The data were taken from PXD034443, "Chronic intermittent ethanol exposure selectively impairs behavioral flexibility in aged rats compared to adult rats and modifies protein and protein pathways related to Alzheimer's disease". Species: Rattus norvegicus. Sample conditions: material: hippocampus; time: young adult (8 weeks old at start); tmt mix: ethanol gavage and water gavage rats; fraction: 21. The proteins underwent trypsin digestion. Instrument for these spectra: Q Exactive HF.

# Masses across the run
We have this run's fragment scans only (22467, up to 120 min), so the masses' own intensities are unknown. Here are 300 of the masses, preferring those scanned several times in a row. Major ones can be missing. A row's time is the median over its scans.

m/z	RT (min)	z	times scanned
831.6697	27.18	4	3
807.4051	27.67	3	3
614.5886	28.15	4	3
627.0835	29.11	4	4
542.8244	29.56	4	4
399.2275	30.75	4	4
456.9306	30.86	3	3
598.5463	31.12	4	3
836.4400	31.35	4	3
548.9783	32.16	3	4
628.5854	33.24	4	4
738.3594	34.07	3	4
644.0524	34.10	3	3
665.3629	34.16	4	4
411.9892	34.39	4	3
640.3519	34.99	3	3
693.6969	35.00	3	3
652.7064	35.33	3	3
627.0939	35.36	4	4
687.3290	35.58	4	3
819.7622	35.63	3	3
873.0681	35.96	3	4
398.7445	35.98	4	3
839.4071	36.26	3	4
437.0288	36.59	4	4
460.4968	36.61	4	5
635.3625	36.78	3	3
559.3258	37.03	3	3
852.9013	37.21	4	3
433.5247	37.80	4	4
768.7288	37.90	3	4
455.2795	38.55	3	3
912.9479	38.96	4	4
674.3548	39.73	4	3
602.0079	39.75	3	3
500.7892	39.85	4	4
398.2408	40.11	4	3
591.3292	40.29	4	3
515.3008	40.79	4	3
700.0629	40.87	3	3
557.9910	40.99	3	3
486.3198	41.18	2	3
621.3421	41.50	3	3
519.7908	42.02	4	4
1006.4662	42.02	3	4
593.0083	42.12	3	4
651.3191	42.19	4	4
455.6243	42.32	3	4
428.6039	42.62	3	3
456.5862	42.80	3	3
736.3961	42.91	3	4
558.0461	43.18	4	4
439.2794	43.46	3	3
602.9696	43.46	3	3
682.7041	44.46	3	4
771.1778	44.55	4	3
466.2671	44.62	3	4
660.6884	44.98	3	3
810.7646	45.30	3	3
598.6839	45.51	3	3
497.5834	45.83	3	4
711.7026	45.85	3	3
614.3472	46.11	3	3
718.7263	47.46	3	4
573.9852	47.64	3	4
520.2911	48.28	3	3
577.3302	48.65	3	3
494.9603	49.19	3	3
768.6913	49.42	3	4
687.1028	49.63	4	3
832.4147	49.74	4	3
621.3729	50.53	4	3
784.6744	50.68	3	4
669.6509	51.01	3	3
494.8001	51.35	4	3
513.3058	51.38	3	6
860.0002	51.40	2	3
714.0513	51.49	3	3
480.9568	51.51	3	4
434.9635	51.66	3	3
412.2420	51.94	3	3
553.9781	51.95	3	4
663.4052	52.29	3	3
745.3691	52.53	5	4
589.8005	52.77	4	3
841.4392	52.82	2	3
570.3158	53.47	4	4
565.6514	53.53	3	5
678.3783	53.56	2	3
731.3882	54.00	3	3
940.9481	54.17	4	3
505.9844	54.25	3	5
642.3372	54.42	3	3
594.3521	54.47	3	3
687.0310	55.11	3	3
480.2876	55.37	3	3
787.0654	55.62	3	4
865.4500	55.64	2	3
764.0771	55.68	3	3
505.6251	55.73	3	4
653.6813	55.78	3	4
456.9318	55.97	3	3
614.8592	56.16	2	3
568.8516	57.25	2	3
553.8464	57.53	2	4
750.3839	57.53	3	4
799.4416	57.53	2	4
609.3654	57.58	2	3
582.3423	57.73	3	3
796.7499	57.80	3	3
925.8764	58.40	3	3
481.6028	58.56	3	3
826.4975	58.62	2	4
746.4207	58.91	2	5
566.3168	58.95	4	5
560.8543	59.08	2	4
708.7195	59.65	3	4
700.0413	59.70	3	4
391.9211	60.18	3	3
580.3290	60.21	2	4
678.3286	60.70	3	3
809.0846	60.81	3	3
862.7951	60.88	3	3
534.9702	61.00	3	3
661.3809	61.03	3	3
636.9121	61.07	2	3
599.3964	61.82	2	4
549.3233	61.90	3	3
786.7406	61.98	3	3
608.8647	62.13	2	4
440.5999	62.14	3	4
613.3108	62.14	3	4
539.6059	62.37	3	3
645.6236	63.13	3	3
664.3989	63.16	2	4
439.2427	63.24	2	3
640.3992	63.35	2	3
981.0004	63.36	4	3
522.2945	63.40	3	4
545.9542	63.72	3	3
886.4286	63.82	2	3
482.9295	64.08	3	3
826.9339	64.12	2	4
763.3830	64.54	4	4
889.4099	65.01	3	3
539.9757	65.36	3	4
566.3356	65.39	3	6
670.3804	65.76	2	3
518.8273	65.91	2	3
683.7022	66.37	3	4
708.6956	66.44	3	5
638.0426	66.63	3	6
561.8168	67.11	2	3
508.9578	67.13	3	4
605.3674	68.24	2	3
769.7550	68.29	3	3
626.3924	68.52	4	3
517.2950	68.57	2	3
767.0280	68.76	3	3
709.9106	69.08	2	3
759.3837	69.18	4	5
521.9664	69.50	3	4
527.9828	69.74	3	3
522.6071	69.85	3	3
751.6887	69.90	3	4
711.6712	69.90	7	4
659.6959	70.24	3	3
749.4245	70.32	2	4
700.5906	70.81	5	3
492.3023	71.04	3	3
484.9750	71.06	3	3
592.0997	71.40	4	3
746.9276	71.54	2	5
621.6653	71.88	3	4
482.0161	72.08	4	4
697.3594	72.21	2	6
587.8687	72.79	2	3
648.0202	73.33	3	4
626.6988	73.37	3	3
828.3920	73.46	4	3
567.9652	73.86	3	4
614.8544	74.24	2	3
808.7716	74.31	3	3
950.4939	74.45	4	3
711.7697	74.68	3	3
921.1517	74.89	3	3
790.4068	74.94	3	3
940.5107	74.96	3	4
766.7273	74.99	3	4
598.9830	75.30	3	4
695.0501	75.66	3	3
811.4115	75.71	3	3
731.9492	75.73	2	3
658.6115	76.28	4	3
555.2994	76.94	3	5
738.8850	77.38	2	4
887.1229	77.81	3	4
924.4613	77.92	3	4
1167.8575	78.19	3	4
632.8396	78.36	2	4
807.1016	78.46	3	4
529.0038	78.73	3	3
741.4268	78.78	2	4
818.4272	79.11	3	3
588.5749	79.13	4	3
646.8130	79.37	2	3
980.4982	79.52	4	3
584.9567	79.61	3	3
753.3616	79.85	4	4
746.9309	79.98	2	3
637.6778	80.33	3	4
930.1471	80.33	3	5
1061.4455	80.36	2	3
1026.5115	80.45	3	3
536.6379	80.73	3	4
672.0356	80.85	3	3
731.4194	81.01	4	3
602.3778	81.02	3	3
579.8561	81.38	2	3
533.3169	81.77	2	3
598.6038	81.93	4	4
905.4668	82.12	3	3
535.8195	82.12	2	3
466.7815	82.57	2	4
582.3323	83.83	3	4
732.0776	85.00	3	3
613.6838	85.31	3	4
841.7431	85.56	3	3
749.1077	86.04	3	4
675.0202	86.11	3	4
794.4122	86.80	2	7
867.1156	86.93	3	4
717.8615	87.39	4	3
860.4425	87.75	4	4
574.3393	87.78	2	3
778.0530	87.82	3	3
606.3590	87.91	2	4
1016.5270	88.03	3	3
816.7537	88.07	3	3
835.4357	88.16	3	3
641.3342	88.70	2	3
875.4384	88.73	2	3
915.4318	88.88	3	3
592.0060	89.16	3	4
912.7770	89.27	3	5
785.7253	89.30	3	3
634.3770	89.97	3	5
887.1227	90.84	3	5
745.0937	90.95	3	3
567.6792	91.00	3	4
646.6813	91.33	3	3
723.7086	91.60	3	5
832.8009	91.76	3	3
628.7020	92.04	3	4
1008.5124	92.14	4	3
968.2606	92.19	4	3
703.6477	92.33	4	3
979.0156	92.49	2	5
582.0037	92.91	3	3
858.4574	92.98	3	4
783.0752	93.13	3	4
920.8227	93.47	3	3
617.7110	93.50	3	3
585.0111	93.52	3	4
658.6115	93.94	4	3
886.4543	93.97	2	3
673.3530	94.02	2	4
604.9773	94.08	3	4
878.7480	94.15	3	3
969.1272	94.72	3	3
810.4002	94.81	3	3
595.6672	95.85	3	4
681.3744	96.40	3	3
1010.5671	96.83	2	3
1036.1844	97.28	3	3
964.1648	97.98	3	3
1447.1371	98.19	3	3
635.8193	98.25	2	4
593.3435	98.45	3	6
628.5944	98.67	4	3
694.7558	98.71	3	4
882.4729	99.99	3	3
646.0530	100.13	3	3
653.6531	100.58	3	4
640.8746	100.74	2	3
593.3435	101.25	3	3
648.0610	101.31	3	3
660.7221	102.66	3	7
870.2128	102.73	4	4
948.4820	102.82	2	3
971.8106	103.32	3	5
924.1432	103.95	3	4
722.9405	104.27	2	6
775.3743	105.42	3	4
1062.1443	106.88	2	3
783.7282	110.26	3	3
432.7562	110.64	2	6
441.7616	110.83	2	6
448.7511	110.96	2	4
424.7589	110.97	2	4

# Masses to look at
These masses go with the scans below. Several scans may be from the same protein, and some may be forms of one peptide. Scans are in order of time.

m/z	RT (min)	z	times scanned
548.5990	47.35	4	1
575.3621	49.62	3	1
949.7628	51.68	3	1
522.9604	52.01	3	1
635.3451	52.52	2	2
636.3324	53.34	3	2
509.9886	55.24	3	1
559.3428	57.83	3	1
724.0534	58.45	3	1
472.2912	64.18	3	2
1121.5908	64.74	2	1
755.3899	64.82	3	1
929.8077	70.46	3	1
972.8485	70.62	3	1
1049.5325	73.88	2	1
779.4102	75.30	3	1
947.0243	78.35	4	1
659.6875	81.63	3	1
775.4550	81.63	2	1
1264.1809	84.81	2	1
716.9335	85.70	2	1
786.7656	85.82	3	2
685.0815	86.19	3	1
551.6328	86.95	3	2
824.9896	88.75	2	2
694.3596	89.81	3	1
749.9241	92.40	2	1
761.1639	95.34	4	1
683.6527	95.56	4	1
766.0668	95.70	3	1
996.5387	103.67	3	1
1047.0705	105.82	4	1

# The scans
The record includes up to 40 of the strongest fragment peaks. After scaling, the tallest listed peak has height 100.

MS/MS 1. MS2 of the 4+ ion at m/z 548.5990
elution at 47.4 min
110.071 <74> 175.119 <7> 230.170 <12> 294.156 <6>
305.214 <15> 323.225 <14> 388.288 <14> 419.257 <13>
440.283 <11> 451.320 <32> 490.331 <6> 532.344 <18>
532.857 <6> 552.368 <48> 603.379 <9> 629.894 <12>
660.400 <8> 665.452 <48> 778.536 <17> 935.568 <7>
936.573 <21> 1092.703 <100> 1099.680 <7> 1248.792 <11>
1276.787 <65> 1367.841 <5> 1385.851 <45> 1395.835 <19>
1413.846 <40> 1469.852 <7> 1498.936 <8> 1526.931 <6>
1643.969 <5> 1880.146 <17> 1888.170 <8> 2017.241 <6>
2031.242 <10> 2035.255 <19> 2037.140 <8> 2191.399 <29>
Fragment ions: 110.071 is immonium H, 305.214 is intact tag, 419.257 is b1, 451.320 is y1, 490.331 is int GK(+304.21), 532.344 is b2, 552.368 is y2, 603.379 is b3, 629.894 is b7-H2O++, 660.400 is b4, 665.452 is y3, 778.536 is y4, 1092.703 is b5, 1099.680 is y7, 1248.792 is a7, 1276.787 is b7, 1385.851 is a8, 1395.835 is b8-H2O, 1413.846 is b8, 1498.936 is a9, 1526.931 is b9
Assignment: (+304.21)-NIAGK(+304.21)PSHLLTK(+304.21)
Assignment confidence: near certain, 99%

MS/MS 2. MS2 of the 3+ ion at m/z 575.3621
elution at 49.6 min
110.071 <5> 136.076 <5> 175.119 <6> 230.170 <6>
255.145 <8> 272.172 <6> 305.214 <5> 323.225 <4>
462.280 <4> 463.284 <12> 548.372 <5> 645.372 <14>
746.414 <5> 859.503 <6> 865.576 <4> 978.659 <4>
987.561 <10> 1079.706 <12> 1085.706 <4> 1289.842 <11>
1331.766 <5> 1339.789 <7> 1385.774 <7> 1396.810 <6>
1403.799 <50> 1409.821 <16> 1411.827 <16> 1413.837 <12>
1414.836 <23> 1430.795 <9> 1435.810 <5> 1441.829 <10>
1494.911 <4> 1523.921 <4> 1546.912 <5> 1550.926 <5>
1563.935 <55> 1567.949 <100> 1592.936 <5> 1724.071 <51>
Fragment ions: 136.076 is immonium Y, 175.119 is y1, 255.145 is y2-NH3, 272.172 is y2, 305.214 is intact tag, 645.372 is y5, 746.414 is y6, 859.503 is y7, 865.576 is b2, 978.659 is b3, 987.561 is y8, 1079.706 is b4, 1289.842 is b6, 1724.071 is p
Assignment: (+304.21)-K(+304.21)QLTPLYPR
Assignment confidence: near certain, 99%

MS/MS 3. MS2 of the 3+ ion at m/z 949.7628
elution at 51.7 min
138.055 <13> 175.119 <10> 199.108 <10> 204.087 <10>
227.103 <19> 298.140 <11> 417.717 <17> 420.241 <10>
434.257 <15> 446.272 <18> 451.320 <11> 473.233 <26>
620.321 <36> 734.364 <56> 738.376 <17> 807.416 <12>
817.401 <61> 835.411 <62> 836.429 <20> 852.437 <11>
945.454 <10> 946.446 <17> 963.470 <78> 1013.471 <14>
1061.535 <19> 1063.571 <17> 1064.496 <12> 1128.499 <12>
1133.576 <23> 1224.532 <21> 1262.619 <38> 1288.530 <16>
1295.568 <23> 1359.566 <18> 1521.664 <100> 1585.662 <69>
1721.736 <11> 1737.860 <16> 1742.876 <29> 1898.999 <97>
Fragment ions: 175.119 is y1, 199.108 is int EP-CO, 227.103 is int EP, 298.140 is int AEP, 434.257 is b1, 446.272 is y4, 620.321 is b3, 734.364 is b4, 738.376 is y6, 807.416 is a5, 817.401 is b5-H2O, 835.411 is b5, 945.454 is b6-H2O, 946.446 is b6-NH3, 963.470 is b6, 1013.471 is y8, 1064.496 is y9-CH4SO, 1128.499 is y9, 1133.576 is b8, 1224.532 is y10-CH4SO, 1262.619 is b9, 1288.530 is y10, 1295.568 is y11-CH4SO, 1359.566 is y11, 1521.664 is y13-CH4SO, 1585.662 is y13, 1721.736 is y15-CH4SO
Assignment: (+304.21)-EGENTQVAEPEAC(+57.02)DQM(+15.99)YESLAR
Assignment confidence: near certain, 99%

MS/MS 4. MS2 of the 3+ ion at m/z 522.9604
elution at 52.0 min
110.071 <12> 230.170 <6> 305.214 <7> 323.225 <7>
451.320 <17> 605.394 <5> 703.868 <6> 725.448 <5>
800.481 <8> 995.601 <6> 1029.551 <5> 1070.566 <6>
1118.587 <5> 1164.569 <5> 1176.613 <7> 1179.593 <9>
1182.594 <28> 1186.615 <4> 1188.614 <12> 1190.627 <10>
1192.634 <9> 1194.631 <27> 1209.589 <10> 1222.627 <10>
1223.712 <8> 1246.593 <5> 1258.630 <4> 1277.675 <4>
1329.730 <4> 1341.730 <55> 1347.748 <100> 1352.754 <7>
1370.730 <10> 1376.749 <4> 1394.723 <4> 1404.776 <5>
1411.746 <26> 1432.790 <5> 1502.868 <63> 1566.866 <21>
Fragment ions: 305.214 is intact tag, 451.320 is y1, 800.481 is y4, 1566.866 is p
Assignment: (+304.21)-SLM(+15.99)DEVVK(+304.21) plus a sodium ion in place of a proton (+21.982 Da), site not determined
Assignment confidence: long shot, 25%

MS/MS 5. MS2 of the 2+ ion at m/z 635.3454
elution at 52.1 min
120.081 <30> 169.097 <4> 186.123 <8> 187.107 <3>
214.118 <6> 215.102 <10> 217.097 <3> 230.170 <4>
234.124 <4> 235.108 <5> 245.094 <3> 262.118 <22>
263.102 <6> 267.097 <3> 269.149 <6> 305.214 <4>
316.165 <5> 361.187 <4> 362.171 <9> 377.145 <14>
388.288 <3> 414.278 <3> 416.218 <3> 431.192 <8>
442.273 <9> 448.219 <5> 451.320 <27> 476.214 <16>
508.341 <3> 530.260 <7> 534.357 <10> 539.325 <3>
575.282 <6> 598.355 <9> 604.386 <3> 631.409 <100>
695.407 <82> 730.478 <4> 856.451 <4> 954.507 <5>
Fragment ions: 120.081 is immonium F, 186.123 is int NV-CO, 187.107 is a2, 214.118 is int NV, 215.102 is b2, 234.124 is int FN-CO, 235.108 is int DF-CO, 245.094 is int PM(+15.99), 262.118 is int FN, 263.102 is int DF, 305.214 is intact tag, 361.187 is int FNV, 362.171 is b3, 377.145 is int DFN, 448.219 is a4, 451.320 is y1, 476.214 is b4, 534.357 is y2-CH4SO, 575.282 is b5, 598.355 is y2, 631.409 is y3-CH4SO, 695.407 is y3, 730.478 is y4-CH4SO
Assignment: VDFNVPM(+15.99)K(+304.21)
Assignment confidence: near certain, 99%

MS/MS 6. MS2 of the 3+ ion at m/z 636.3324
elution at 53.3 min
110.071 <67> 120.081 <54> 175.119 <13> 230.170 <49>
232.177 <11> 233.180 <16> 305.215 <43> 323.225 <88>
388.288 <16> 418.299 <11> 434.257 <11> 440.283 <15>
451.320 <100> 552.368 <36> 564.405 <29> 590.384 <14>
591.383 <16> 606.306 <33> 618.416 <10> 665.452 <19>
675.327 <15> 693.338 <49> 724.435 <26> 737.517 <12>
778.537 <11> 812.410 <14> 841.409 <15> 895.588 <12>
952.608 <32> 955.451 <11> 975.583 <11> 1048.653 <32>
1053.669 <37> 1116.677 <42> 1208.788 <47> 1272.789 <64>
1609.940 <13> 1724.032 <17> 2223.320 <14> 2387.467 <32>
Fragment ions: 120.081 is immonium F, 305.215 is intact tag, 434.257 is b1, 451.320 is y1, 564.405 is y2, 606.306 is b3, 675.327 is b4-H2O, 693.338 is b4, 724.435 is y3
Assignment: (+304.21)-EGDSFNTQC(+57.02)LK(+304.21)
Assignment confidence: near certain, 99%

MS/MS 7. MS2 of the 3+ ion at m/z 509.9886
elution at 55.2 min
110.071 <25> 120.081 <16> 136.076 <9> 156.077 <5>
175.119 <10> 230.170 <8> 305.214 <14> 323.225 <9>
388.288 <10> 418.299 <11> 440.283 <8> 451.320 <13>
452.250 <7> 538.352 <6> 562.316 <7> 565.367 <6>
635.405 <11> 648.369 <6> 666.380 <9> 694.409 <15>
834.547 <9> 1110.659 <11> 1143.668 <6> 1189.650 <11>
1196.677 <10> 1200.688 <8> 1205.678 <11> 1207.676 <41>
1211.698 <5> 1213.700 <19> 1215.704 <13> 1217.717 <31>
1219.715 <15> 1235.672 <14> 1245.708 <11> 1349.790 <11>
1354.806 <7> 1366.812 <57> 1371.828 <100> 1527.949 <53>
Fragment ions: 120.081 is immonium F, 175.119 is y1, 305.214 is intact tag, 418.299 is b1, 565.367 is b2, 694.409 is b3, 834.547 is y4, 1110.659 is y6, 1527.949 is p
Assignment: (+304.21)-IFELNK(+304.21)R
Assignment confidence: very likely, 90%

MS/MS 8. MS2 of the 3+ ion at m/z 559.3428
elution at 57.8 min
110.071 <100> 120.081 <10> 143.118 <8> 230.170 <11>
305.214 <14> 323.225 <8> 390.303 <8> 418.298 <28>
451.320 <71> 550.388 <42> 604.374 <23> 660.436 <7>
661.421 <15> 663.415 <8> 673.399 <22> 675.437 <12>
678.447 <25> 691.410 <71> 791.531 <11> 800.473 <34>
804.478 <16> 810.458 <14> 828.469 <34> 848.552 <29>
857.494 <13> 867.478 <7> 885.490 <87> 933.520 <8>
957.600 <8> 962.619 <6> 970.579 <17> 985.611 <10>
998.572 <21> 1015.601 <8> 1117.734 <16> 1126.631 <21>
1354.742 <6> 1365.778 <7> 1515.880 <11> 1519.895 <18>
Fragment ions: 110.071 is immonium H, 305.214 is intact tag, 390.303 is a1, 418.298 is b1, 451.320 is y1, 550.388 is y2, 604.374 is b2, 660.436 is y3-H2O, 661.421 is y3-NH3, 663.415 is a3, 673.399 is b3-H2O, 678.447 is y3, 691.410 is b3, 791.531 is y4, 800.473 is a4, 810.458 is b4-H2O, 828.469 is b4, 848.552 is y5, 857.494 is a5, 867.478 is b5-H2O, 885.490 is b5, 970.579 is a6, 985.611 is y6, 998.572 is b6, 1126.631 is b7
Assignment: (+304.21)-IWSHGLQVK(+304.21)
Assignment confidence: near certain, 99%

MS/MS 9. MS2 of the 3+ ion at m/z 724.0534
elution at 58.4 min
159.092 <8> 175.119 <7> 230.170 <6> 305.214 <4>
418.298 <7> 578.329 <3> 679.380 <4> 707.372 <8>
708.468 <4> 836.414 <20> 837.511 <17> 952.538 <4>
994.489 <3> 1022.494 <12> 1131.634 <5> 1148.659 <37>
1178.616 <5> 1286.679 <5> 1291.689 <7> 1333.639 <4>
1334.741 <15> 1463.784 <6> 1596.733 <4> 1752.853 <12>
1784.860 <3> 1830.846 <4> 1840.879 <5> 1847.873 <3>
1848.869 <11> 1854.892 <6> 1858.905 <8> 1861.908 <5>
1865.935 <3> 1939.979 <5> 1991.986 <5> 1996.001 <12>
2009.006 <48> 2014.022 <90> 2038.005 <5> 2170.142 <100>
Fragment ions: 159.092 is immonium W, 175.119 is y1, 305.214 is intact tag, 418.298 is b1, 578.329 is b2, 679.380 is a3, 707.372 is b3, 708.468 is y3, 836.414 is b4, 837.511 is y4, 952.538 is y5, 1022.494 is b5, 1131.634 is y7-NH3, 1148.659 is y7, 1333.639 is b8, 1334.741 is y8, 1463.784 is y9, 1752.853 is y11, 2170.142 is p
Assignment: (+304.21)-LC(+57.02)EEWPVDETK(+304.21)R
Assignment confidence: near certain, 99%

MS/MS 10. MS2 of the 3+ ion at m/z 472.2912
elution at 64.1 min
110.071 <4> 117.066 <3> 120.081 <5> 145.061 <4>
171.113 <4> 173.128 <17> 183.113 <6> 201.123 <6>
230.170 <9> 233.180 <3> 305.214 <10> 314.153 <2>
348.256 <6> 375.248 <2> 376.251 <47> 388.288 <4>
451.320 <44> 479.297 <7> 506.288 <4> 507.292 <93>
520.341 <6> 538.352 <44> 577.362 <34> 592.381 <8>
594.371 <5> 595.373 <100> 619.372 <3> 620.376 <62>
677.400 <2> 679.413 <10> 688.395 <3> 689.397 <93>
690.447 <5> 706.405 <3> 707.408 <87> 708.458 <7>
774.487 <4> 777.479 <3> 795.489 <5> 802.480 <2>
Fragment ions: 117.066 is int GS-CO, 145.061 is int GS, 171.113 is int LG, 173.128 is int LS-CO, 183.113 is int LS-H2O, 201.123 is int LS, 305.214 is intact tag, 348.256 is a1, 376.251 is b1, 451.320 is y1, 479.297 is a2, 507.292 is b2, 520.341 is y2-H2O, 538.352 is y2, 577.362 is y3-H2O, 592.381 is a3, 595.373 is y3, 620.376 is b3, 679.413 is a4, 689.397 is b4-H2O, 690.447 is y4-H2O, 707.408 is b4, 708.458 is y4, 777.479 is y5-H2O, 795.489 is y5, 802.480 is b5-H2O
Assignment: (+304.21)-AMLSLGSK(+304.21)
Assignment confidence: near certain, 99%

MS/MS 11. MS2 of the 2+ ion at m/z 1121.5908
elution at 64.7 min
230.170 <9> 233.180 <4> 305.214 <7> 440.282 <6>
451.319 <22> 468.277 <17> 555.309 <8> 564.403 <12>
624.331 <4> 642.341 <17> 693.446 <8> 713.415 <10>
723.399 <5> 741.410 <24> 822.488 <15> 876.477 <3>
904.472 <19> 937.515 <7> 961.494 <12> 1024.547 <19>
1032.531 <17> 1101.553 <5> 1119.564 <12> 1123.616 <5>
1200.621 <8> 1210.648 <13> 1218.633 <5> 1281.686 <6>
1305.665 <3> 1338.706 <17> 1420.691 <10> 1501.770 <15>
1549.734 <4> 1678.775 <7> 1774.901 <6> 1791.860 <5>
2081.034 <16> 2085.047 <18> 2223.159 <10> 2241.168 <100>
Fragment ions: 305.214 is intact tag, 440.282 is a1, 451.319 is y1, 468.277 is b1, 555.309 is b2, 564.403 is y2, 624.331 is b3-H2O, 642.341 is b3, 693.446 is y3, 713.415 is a4, 723.399 is b4-H2O, 741.410 is b4, 822.488 is y4, 876.477 is a5, 904.472 is b5, 937.515 is y5, 961.494 is b6, 1024.547 is y6, 1032.531 is b7, 1101.553 is b8-H2O, 1119.564 is b8, 1123.616 is y7, 1200.621 is b9-H2O, 1210.648 is y8, 1218.633 is b9, 1281.686 is y9, 1305.665 is b10, 1338.706 is y10, 1420.691 is b11, 1501.770 is y11, 1549.734 is b12, 1678.775 is b13, 1774.901 is y14, 1791.860 is b14
Assignment: (+304.21)-YSSVYGASVSDEELK(+304.21)
Assignment confidence: near certain, 99%

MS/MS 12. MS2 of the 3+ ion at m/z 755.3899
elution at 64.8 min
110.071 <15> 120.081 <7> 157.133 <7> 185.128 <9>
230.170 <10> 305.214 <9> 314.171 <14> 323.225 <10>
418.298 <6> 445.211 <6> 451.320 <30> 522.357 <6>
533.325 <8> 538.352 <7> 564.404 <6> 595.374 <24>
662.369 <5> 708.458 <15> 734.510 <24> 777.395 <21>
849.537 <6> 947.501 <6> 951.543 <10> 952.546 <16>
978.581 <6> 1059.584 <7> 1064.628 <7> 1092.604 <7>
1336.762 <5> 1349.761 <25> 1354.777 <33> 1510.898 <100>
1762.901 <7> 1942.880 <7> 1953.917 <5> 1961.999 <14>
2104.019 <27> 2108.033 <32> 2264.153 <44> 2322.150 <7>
Fragment ions: 305.214 is intact tag, 451.320 is y1, 564.404 is y2, 2264.153 is p
Assignment: (+304.21)-YSSVYGASVSDEELK(+304.21) plus a sodium ion in place of a proton (+21.982 Da), site not determined
Assignment confidence: toss-up, 40%
Runners-up: (+304.21)-IMGNSTQC(+57.02)MRGC(+57.02)IK(+304.21) (long shot, 20%)

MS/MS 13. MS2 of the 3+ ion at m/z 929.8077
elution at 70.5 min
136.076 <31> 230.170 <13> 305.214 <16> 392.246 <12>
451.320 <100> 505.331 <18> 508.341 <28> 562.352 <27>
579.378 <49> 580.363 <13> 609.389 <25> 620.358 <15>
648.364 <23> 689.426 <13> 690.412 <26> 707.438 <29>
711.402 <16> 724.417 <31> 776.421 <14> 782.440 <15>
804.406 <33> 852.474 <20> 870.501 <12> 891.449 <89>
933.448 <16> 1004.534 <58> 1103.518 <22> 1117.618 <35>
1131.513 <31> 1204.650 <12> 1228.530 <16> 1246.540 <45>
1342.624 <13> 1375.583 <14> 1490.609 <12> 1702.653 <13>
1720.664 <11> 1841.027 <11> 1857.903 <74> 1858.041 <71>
Fragment ions: 305.214 is intact tag, 451.320 is y1, 508.341 is y2, 609.389 is y3, 648.364 is b4, 724.417 is y4, 776.421 is b5, 852.474 is y5, 891.449 is b6, 1004.534 is b7, 1117.618 is b8, 1204.650 is b9, 1342.624 is y9
Assignment: (+304.21)-GASQQDLLSGLADSC(+57.02)QQDTGK(+304.21)
Assignment confidence: near certain, 99%

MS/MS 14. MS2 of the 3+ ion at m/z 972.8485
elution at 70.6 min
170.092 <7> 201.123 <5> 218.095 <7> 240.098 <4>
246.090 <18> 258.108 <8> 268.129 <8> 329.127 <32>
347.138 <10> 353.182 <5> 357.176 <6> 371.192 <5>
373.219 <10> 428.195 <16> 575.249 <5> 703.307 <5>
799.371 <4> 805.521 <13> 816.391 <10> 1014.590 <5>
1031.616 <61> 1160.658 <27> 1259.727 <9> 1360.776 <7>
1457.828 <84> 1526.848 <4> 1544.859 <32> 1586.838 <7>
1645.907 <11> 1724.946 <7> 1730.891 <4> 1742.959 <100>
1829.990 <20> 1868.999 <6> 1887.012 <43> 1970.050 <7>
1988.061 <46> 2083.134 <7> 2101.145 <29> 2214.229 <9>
Fragment ions: 201.123 is int TV, 218.095 is a2, 240.098 is int EQ-H2O, 246.090 is b2, 258.108 is int EQ, 329.127 is b3-H2O, 347.138 is b3, 353.182 is int EQL-H2O, 357.176 is int VEQ, 371.192 is int EQL, 373.219 is y3, 428.195 is b4-H2O, 575.249 is b5, 703.307 is b6, 799.371 is b7-NH3, 805.521 is y4, 816.391 is b7, 1014.590 is y6-NH3, 1031.616 is y6, 1160.658 is y7, 1259.727 is y8, 1360.776 is y9, 1457.828 is y10, 1526.848 is y11-H2O, 1544.859 is y11, 1645.907 is y12, 1724.946 is y13-H2O, 1742.959 is y13, 1829.990 is y14, 1868.999 is y15-H2O, 1887.012 is y15, 1970.050 is y16-H2O, 1988.061 is y16, 2083.134 is y17-H2O, 2101.145 is y17, 2214.229 is y18
Assignment: NMTVEQLLTGSPTSPTVEPEK(+304.21)PTR
Assignment confidence: near certain, 99%

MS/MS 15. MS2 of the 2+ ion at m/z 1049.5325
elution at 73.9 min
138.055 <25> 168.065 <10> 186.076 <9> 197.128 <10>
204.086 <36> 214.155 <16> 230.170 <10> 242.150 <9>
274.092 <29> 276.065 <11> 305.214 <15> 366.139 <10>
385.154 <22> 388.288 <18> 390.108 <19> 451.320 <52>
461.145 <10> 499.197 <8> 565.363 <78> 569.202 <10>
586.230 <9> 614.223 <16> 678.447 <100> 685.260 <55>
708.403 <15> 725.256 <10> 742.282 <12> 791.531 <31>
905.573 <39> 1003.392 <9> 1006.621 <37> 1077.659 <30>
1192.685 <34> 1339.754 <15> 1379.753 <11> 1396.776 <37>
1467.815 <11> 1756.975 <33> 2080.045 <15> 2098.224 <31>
Fragment ions: 214.155 is a2, 242.150 is b2, 276.065 is int C(+57.02)D, 305.214 is intact tag, 385.154 is b3-NH3, 390.108 is int C(+57.02)DN, 451.320 is y1, 461.145 is int C(+57.02)DNA, 499.197 is b4-H2O, 565.363 is y2, 614.223 is b5-NH3, 678.447 is y3, 685.260 is b6-NH3, 742.282 is b7-NH3, 791.531 is y4, 905.573 is y5, 1003.392 is b9-H2O, 1006.621 is y6, 1077.659 is y7, 1192.685 is y8, 1339.754 is y9, 1379.753 is y10-NH3, 1396.776 is y10, 1467.815 is y11
Assignment: QLC(+57.02)DNAGFDATNILNK(+304.21)
Assignment confidence: near certain, 99%

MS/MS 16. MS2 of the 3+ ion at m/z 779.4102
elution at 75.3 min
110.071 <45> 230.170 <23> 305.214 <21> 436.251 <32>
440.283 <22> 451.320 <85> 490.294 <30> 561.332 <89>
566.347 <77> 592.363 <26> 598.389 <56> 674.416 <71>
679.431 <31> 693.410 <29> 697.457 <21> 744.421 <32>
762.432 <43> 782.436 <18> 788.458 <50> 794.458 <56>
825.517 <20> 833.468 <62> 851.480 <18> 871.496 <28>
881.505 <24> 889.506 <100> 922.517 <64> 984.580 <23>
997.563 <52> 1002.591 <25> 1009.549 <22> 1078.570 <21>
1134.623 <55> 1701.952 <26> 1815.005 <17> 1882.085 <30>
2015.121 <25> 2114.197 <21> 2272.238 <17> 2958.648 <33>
Fragment ions: 305.214 is intact tag, 451.320 is y1, 566.347 is y2, 592.363 is b3, 679.431 is y3, 693.410 is b4, 762.432 is b5-H2O, 794.458 is y4, 833.468 is b6-H2O, 851.480 is b6, 922.517 is b7, 1009.549 is b8, 1078.570 is b9-H2O
Assignment: (+304.21)-SSITSAASSMDSLDIDK(+304.21)
Assignment confidence: near certain, 99%

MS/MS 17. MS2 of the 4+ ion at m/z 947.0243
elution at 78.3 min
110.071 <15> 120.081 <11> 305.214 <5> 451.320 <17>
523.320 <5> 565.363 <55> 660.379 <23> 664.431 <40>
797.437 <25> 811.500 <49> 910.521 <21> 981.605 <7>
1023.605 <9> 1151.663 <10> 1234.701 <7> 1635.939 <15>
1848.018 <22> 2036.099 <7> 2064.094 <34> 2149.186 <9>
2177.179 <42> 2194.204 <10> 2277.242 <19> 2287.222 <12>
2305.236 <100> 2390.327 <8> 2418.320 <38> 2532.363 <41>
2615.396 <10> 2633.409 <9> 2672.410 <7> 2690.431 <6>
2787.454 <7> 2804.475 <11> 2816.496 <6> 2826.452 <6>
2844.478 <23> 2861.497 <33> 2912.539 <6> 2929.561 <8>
Fragment ions: 110.071 is immonium H, 120.081 is immonium F, 305.214 is intact tag, 451.320 is y1, 523.320 is b2, 565.363 is y2, 660.379 is b3, 664.431 is y3, 797.437 is b4, 811.500 is y4, 910.521 is b5, 981.605 is y6, 1023.605 is b6, 1151.663 is b7, 1234.701 is b8-H2O, 1635.939 is b11, 1848.018 is b13, 2036.099 is a15, 2064.094 is b15, 2149.186 is a16, 2177.179 is b16, 2277.242 is a17, 2287.222 is b17-H2O, 2305.236 is b17, 2390.327 is a18, 2418.320 is b18, 2532.363 is b19, 2615.396 is b20-H2O, 2633.409 is b20, 2672.410 is b21-H2O, 2690.431 is b21, 2787.454 is b22-NH3, 2804.475 is b22, 2844.478 is b23-NH3, 2861.497 is b23
Assignment: (+304.21)-AFHHLLQTLNRPDSELQLNTGNGLFVNK(+304.21)
Assignment confidence: near certain, 99%

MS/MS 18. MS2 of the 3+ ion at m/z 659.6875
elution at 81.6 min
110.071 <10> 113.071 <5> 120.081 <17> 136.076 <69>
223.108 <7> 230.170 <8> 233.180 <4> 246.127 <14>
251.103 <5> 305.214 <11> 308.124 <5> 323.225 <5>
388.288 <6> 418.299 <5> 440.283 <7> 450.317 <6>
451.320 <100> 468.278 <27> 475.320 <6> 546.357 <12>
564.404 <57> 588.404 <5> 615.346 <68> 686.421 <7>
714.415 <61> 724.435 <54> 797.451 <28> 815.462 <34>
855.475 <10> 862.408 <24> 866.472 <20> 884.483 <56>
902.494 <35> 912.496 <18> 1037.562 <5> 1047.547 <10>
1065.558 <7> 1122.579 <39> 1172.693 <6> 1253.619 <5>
Fragment ions: 120.081 is immonium F, 136.076 is immonium Y, 223.108 is int SY-CO, 251.103 is int SY, 305.214 is intact tag, 308.124 is int SYG, 440.283 is a1, 451.320 is y1, 468.278 is b1, 564.404 is y2, 615.346 is b2, 686.421 is a3, 714.415 is b3, 724.435 is y3, 797.451 is b4-H2O, 815.462 is b4, 855.475 is y4, 884.483 is b5-H2O, 902.494 is b5, 912.496 is y5, 1037.562 is a6, 1047.547 is b6-H2O, 1065.558 is b6, 1122.579 is b7, 1253.619 is b8
Assignment: (+304.21)-YFVTSYGMC(+57.02)LK(+304.21)
Assignment confidence: near certain, 99%

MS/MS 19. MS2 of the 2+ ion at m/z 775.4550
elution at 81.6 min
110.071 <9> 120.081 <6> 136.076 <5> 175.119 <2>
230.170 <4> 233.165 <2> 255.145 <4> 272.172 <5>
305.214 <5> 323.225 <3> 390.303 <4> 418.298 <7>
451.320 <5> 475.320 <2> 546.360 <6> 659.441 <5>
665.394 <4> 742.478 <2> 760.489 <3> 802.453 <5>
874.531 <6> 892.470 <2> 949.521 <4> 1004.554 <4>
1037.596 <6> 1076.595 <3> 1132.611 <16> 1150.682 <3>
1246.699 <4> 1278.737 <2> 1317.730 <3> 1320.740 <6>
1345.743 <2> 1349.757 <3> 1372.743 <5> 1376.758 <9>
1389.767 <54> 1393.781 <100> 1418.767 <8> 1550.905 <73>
Fragment ions: 136.076 is immonium Y, 175.119 is y1, 255.145 is y2-NH3, 272.172 is y2, 305.214 is intact tag, 390.303 is a1, 418.298 is b1, 475.320 is b2, 546.360 is b3, 659.441 is b4, 742.478 is b5-H2O, 760.489 is b5, 874.531 is b6, 1004.554 is y8, 1037.596 is b7, 1132.611 is y10, 1150.682 is b8, 1278.737 is b9
Assignment: (+304.21)-LGALTNYLQPR
Assignment confidence: near certain, 99%

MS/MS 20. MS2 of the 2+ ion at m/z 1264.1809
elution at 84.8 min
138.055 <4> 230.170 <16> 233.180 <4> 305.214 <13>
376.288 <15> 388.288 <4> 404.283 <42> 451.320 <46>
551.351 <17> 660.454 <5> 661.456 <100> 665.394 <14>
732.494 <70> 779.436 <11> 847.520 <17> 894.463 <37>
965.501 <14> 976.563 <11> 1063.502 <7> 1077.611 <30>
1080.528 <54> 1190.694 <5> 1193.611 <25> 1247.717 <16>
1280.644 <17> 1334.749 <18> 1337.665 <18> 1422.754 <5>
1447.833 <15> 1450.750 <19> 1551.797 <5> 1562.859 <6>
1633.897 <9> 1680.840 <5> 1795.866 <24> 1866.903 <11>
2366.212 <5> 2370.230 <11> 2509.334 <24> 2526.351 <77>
Fragment ions: 305.214 is intact tag, 376.288 is a1, 404.283 is b1, 451.320 is y1, 551.351 is b2, 661.456 is y3, 665.394 is b3, 732.494 is y4, 779.436 is b4, 847.520 is y5, 894.463 is b5, 965.501 is b6, 976.563 is y6, 1063.502 is b7-NH3, 1077.611 is y7, 1080.528 is b7, 1190.694 is y8, 1193.611 is b8, 1247.717 is y9, 1280.644 is b9, 1334.749 is y10, 1337.665 is b10, 1422.754 is a11, 1447.833 is y11, 1450.750 is b11, 1551.797 is b12, 1562.859 is y12, 1633.897 is y13, 1680.840 is b13, 1795.866 is b14, 1866.903 is b15
Assignment: (+304.21)-VFNNDADLSGITEDAPLK(+304.21)
Assignment confidence: near certain, 99%

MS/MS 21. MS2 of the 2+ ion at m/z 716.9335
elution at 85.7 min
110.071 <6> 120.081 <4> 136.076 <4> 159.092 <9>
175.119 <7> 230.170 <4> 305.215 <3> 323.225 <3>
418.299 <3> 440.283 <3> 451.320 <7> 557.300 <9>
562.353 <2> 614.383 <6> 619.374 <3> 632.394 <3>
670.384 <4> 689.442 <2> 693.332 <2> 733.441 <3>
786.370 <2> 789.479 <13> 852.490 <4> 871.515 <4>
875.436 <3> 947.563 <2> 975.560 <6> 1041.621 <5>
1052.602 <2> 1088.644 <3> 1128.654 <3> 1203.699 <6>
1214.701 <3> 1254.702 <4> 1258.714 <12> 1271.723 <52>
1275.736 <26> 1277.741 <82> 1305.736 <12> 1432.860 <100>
Fragment ions: 159.092 is immonium W, 175.119 is y1, 305.215 is intact tag, 562.353 is b3, 619.374 is b4, 789.479 is b6, 871.515 is y8, 947.563 is a7, 975.560 is b7, 1041.621 is y10, 1088.644 is b8, 1432.860 is p
Assignment: (+304.21)-SGLGVAWIIGR
Assignment confidence: very likely, 90%

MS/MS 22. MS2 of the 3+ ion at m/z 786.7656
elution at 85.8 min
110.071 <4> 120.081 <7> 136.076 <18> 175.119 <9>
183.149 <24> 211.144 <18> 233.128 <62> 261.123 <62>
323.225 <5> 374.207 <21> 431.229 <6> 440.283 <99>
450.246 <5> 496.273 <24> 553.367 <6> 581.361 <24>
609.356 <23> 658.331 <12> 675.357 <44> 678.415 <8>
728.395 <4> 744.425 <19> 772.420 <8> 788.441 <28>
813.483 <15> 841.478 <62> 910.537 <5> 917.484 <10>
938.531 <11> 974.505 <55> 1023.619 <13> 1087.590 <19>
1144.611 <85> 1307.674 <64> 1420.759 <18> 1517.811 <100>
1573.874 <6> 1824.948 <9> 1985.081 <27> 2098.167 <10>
Fragment ions: no ion series assigned
Assignment: none found

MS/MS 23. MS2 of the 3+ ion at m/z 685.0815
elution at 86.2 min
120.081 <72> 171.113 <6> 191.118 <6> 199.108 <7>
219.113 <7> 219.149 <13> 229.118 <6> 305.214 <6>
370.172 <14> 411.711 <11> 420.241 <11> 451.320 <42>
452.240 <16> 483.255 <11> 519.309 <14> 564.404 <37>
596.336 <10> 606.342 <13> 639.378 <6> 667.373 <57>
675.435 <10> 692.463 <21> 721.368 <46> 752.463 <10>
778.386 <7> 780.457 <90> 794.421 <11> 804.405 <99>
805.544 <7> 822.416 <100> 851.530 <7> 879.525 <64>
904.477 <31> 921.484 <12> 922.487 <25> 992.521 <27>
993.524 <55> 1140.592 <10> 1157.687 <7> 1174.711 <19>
Fragment ions: 120.081 is immonium F, 171.113 is int PT-CO, 199.108 is int PT, 305.214 is intact tag, 370.172 is int PTGN, 451.320 is y1, 483.255 is int PTGNL, 564.404 is y2, 596.336 is b3, 639.378 is a4, 667.373 is b4, 675.435 is y3-NH3, 692.463 is y3, 752.463 is a5, 780.457 is b5, 805.544 is y4, 851.530 is a6, 879.525 is b6, 1157.687 is y8-NH3, 1174.711 is y8
Assignment: (+304.21)-FGSALVPTGNLQLK(+304.21)
Assignment confidence: near certain, 99%

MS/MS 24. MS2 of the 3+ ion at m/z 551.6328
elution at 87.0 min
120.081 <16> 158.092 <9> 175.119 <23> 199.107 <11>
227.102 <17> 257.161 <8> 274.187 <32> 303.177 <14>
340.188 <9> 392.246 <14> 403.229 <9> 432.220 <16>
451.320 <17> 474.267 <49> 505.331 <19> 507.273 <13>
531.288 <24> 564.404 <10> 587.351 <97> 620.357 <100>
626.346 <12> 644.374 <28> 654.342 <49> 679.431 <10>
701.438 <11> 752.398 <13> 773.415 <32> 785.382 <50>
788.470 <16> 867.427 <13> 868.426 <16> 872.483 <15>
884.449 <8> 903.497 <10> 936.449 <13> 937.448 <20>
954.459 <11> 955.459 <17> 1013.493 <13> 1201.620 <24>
Fragment ions: 158.092 is y1-NH3, 175.119 is y1, 257.161 is y2-NH3, 274.187 is y2, 392.246 is b1, 403.229 is y3, 474.267 is y4, 505.331 is b2, 587.351 is y5, 620.357 is b3
Assignment: (+304.21)-SLDMDSIIAEVR
Assignment confidence: near certain, 99%

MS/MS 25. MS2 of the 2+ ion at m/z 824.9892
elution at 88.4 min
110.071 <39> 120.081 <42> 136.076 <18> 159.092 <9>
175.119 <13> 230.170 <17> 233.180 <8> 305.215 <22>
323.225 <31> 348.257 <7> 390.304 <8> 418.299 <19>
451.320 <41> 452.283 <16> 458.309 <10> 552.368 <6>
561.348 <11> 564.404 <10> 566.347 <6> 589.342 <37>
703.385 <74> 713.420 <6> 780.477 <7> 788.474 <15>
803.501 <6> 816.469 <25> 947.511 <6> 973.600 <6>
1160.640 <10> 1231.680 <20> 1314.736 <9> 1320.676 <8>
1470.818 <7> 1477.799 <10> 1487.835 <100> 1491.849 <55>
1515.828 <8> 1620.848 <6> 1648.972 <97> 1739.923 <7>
Fragment ions: 159.092 is immonium W, 175.119 is y1, 305.215 is intact tag, 390.304 is a1, 418.299 is b1, 458.309 is y4, 803.501 is b6, 816.469 is p-NH3++, 973.600 is b8, 1160.640 is y11, 1231.680 is y12, 1648.972 is p
Assignment: (+304.21)-IASGLGVAW(+31.99)IIGR
Assignment confidence: toss-up, 40%

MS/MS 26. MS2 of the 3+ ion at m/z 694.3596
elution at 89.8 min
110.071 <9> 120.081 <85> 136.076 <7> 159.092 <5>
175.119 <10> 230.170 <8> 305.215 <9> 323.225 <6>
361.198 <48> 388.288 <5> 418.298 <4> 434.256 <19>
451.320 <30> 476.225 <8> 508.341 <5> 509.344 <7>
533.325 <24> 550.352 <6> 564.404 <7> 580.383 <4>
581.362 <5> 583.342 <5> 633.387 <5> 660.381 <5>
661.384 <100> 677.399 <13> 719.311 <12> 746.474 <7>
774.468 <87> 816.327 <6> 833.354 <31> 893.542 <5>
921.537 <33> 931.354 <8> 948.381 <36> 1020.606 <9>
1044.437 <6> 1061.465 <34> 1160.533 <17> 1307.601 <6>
Fragment ions: 120.081 is immonium F, 159.092 is immonium W, 175.119 is y1, 305.215 is intact tag, 361.198 is y2, 434.256 is b1, 476.225 is y3, 533.325 is b2, 633.387 is a3, 661.384 is b3, 719.311 is y6, 746.474 is a4, 774.468 is b4, 816.327 is y7-NH3, 833.354 is y7, 893.542 is a5, 921.537 is b5, 931.354 is y8-NH3, 948.381 is y8, 1020.606 is b6, 1044.437 is y9-NH3, 1061.465 is y9, 1160.533 is y10, 1307.601 is y11
Assignment: (+304.21)-EVQLFVIDNGADDWR
Assignment confidence: near certain, 99%

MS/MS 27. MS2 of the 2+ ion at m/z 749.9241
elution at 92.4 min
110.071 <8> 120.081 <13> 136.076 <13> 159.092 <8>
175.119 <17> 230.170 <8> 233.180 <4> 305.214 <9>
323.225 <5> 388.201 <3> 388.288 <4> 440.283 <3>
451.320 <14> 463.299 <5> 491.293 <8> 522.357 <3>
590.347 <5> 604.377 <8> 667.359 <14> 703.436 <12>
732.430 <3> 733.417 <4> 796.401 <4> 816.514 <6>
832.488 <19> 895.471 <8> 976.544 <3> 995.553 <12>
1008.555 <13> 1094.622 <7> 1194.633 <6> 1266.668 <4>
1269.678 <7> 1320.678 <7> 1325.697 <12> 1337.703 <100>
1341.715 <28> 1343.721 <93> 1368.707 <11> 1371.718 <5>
Fragment ions: 136.076 is immonium Y, 159.092 is immonium W, 175.119 is y1, 305.214 is intact tag, 388.201 is y3-NH3, 463.299 is a1, 491.293 is b1, 604.377 is b2, 667.359 is y5, 796.401 is y6, 832.488 is b4, 895.471 is y7, 995.553 is b5, 1008.555 is y8, 1094.622 is b6
Assignment: (+304.21)-WLVEYVMVR
Assignment confidence: near certain, 99%

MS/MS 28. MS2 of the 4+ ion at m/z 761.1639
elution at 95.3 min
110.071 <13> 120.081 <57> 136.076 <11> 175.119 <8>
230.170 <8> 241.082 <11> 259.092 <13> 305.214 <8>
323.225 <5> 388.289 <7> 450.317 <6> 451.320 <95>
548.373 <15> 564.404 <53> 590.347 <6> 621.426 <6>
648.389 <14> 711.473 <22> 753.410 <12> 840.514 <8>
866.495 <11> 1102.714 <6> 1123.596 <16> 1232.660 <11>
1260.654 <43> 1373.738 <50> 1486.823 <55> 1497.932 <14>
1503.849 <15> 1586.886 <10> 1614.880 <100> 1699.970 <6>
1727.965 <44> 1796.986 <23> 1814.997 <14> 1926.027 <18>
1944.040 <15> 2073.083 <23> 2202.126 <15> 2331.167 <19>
Fragment ions: 110.071 is immonium H, 120.081 is immonium F, 136.076 is immonium Y, 241.082 is int EE-H2O, 259.092 is int EE, 305.214 is intact tag, 451.320 is y1, 564.404 is y2, 590.347 is b3, 711.473 is y3, 753.410 is b4, 840.514 is y4, 866.495 is b5, 1123.596 is b7, 1232.660 is a8, 1260.654 is b8, 1373.738 is b9, 1486.823 is b10, 1586.886 is a11, 1614.880 is b11, 1699.970 is a12, 1727.965 is b12, 1796.986 is b13-H2O, 1814.997 is b13, 1926.027 is b14-H2O, 1944.040 is b14, 2073.083 is b15, 2202.126 is b16, 2331.167 is b17
Assignment: (+304.21)-VDAYIQEHLLQISEEEEFLK(+304.21)
Assignment confidence: near certain, 99%

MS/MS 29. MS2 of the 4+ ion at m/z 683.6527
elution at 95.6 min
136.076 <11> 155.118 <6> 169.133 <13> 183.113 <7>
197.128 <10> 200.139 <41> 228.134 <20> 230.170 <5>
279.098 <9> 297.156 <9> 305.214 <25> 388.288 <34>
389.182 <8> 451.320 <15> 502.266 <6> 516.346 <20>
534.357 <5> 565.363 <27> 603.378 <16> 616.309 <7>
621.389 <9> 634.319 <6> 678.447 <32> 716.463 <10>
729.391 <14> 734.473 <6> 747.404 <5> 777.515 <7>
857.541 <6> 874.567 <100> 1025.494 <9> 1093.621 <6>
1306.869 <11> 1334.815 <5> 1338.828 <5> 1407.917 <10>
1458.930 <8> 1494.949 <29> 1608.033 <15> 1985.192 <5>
Fragment ions: 136.076 is immonium Y, 169.133 is int PV-CO, 197.128 is int PV, 200.139 is a2, 228.134 is b2, 279.098 is int YD, 297.156 is b3-H2O, 305.214 is intact tag, 451.320 is y1, 516.346 is int TK(+304.21)-H2O, 534.357 is int TK(+304.21), 565.363 is y2, 603.378 is int STK(+304.21)-H2O, 616.309 is b6-H2O, 621.389 is int STK(+304.21), 634.319 is b6, 678.447 is y3, 729.391 is b7-H2O, 734.473 is int LSTK(+304.21), 747.404 is b7, 777.515 is y4, 857.541 is y5-NH3, 874.567 is y5, 1025.494 is b9, 1306.869 is y6, 1407.917 is y7, 1494.949 is y8, 1608.033 is y9, 1985.192 is y12
Assignment: NLSFATIYDVLSTK(+304.21)PVLNK(+304.21)
Assignment confidence: near certain, 99%

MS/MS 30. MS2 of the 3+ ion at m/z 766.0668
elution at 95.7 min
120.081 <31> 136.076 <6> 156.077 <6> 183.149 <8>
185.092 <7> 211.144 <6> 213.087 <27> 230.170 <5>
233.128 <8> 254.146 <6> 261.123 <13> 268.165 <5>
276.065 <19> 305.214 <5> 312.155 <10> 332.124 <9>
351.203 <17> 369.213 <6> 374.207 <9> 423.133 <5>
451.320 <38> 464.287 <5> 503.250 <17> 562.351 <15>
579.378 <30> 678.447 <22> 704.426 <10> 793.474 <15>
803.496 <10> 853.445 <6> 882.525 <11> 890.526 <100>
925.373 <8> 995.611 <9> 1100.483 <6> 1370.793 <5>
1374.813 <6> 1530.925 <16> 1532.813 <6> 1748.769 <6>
Fragment ions: 120.081 is immonium F, 136.076 is immonium Y, 183.149 is int PL-CO, 185.092 is int PD-CO, 211.144 is int PL, 213.087 is int PD, 233.128 is int PY-CO, 261.123 is int PY, 268.165 is int PLG, 276.065 is b2, 305.214 is intact tag, 312.155 is int PDV, 369.213 is int PLGT, 374.207 is int PYL, 423.133 is b3, 451.320 is y1, 503.250 is int PYLE, 562.351 is y2-NH3, 579.378 is y2, 678.447 is y3, 793.474 is y4, 890.526 is y5, 925.373 is b7
Assignment: DC(+57.02)FPYLEPLGTIPDVQK(+304.21)
Assignment confidence: near certain, 99%

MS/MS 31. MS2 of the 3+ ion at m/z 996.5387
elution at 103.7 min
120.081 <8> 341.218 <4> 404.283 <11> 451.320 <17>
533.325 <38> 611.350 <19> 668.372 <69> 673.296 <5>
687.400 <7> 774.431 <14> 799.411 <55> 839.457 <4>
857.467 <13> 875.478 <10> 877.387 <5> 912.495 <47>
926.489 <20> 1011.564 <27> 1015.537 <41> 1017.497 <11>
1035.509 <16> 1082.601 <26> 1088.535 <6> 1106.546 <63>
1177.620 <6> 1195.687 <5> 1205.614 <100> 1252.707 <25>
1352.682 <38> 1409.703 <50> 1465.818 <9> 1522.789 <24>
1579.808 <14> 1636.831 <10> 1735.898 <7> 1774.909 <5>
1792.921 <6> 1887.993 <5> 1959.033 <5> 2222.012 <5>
Fragment ions: 120.081 is immonium F, 341.218 is int VGLA, 404.283 is b1, 451.320 is y1, 533.325 is b2, 611.350 is y2, 668.372 is y3, 687.400 is b4, 774.431 is b5, 799.411 is y4, 857.467 is b6-H2O, 875.478 is b6, 912.495 is y5, 1011.564 is y6, 1017.497 is b7-H2O, 1035.509 is b7, 1082.601 is y7, 1088.535 is b8-H2O, 1106.546 is b8, 1177.620 is a9, 1195.687 is y8, 1205.614 is b9, 1252.707 is y9, 1352.682 is b10, 1409.703 is b11, 1465.818 is y12, 1522.789 is b12, 1579.808 is b13, 1636.831 is b14, 1735.898 is b15, 1774.909 is b16-H2O, 1792.921 is b16, 1887.993 is b17-H2O, 1959.033 is b18-H2O
Assignment: (+304.21)-VEPGSTC(+57.02)AVFGLGGVGLAVIMGC(+57.02)K(+304.21)
Assignment confidence: near certain, 99%

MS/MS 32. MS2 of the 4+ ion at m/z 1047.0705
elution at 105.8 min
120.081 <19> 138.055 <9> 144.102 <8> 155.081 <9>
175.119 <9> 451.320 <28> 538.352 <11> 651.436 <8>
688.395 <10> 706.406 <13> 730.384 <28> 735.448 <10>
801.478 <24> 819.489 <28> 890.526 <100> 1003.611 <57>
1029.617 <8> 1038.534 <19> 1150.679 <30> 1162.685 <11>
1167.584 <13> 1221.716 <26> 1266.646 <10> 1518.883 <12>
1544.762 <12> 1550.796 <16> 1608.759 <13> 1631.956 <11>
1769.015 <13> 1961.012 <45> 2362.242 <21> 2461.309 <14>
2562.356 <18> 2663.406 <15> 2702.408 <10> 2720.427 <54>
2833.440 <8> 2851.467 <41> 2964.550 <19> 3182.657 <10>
Fragment ions: 120.081 is immonium F, 155.081 is int PG, 175.119 is y1, 688.395 is b5-H2O, 706.406 is b5, 730.384 is y8, 801.478 is b6-H2O, 819.489 is b6, 890.526 is b7, 1003.611 is b8, 1150.679 is b9, 1162.685 is y9, 1221.716 is b10, 1518.883 is y12, 1631.956 is y13, 1769.015 is y14, 2362.242 is y19, 2461.309 is y20, 2562.356 is y21, 2663.406 is y22, 2702.408 is y23-H2O, 2720.427 is y23, 2833.440 is y24-H2O, 2851.467 is y24, 2964.550 is y25, 3182.657 is y27
Assignment: (+304.21)-GAVSSLALFALMGTTVC(+57.02)SAFQHLGWIK(+304.21)PGLGSGSR
Assignment confidence: near certain, 99%

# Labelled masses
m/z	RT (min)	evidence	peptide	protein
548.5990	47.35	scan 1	(+304.21)-NIAGK(+304.21)PSHLLTK(+304.21)	Raph1
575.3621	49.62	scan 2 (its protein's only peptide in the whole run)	(+304.21)-K(+304.21)QLTPLYPR	Sars2 (rests on one peptide)
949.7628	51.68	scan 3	(+304.21)-EGENTQVAEPEAC(+57.02)DQM(+15.99)YESLAR	Uqcc2
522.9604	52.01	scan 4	(+304.21)-SLM(+15.99)DEVVK(+304.21) + a sodium ion in place of a proton (+21.982 Da) (site open) (only a guess)	Pgk1, if the peptide is right
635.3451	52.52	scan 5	VDFNVPM(+15.99)K(+304.21)	Pgk1
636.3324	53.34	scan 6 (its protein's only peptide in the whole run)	(+304.21)-EGDSFNTQC(+57.02)LK(+304.21)	Trappc12 (rests on one peptide)
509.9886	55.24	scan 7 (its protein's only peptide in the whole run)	(+304.21)-IFELNK(+304.21)R	Ldb1 (rests on one peptide)
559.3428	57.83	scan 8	(+304.21)-IWSHGLQVK(+304.21)	Dennd5a
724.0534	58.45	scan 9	(+304.21)-LC(+57.02)EEWPVDETK(+304.21)R	Uqcc2
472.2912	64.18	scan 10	(+304.21)-AMLSLGSK(+304.21)	Serpina1
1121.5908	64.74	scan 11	(+304.21)-YSSVYGASVSDEELK(+304.21)	Chchd3
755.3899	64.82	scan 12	(+304.21)-YSSVYGASVSDEELK(+304.21) with a sodium ion in place of a proton (+21.982 Da); the site is not settled (only a guess)	Chchd3, if the peptide is right
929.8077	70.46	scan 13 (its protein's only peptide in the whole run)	(+304.21)-GASQQDLLSGLADSC(+57.02)QQDTGK(+304.21)	Plekhg1 (rests on one peptide)
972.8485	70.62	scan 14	NMTVEQLLTGSPTSPTVEPEK(+304.21)PTR	Ube2o
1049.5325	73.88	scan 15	QLC(+57.02)DNAGFDATNILNK(+304.21)	Cct7
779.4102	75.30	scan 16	(+304.21)-SSITSAASSMDSLDIDK(+304.21)	Raph1
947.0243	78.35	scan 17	(+304.21)-AFHHLLQTLNRPDSELQLNTGNGLFVNK(+304.21)	Serpina1
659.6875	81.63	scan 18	(+304.21)-YFVTSYGMC(+57.02)LK(+304.21)	Fbxo6
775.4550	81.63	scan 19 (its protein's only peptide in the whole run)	(+304.21)-LGALTNYLQPR	Tango2 (rests on one peptide)
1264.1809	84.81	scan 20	(+304.21)-VFNNDADLSGITEDAPLK(+304.21)	Serpina1
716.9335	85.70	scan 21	(+304.21)-SGLGVAWIIGR	Mgst3
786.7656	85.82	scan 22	unassigned	-
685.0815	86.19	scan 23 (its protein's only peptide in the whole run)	(+304.21)-FGSALVPTGNLQLK(+304.21)	Qtrt1 (rests on one peptide)
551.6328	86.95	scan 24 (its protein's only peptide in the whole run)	(+304.21)-SLDMDSIIAEVR	Krt8 (or a close relative) (rests on one peptide)
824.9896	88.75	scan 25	(+304.21)-IASGLGVAW(+31.99)IIGR (only a guess)	Mgst3, if the peptide is right
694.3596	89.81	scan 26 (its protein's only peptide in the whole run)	(+304.21)-EVQLFVIDNGADDWR	Kcnn3 (rests on one peptide)
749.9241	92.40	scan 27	(+304.21)-WLVEYVMVR	Dennd5a
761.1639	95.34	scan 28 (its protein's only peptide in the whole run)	(+304.21)-VDAYIQEHLLQISEEEEFLK(+304.21)	Ivns1abp (rests on one peptide)
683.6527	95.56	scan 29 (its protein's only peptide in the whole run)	NLSFATIYDVLSTK(+304.21)PVLNK(+304.21)	Asah1 (rests on one peptide)
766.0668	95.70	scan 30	DC(+57.02)FPYLEPLGTIPDVQK(+304.21)	Plcl1
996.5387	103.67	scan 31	(+304.21)-VEPGSTC(+57.02)AVFGLGGVGLAVIMGC(+57.02)K(+304.21)	Adh5
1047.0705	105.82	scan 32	(+304.21)-GAVSSLALFALMGTTVC(+57.02)SAFQHLGWIK(+304.21)PGLGSGSR	Mgst3

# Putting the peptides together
- Scans 1 and 16: 2 peptides of Ras association (RalGDS/AF-6) and pleckstrin homology domains 1 (Raph1, A0A8I6A272). These scans cover residues 210-226 and 286-297 of its 1318 residues.
- Scans 3 and 9: 2 peptides of Ubiquinol-cytochrome-c reductase complex assembly factor 2 (Uqcc2, B5DFN3). These scans cover residues 12-23 and 41-62 of its 136 residues.
- Scans 8 and 27: 2 peptides of DENN domain-containing protein 5A (Dennd5a, G3V7Q0). These scans cover residues 803-811 and 1024-1032 of its 1287 residues.
- Scans 10, 17 and 20: 3 peptides of Alpha-1-antiproteinase (Serpina1, P17475). These scans cover residues 80-87, 113-140 and 329-346 of its 411 residues.
- Scans 21 and 32: 2 peptides of Microsomal glutathione S-transferase 3 (Mgst3, D4ADS4). These scans cover residues 156-166 and 184-218 of its 221 residues. Scan 25 may belong here too.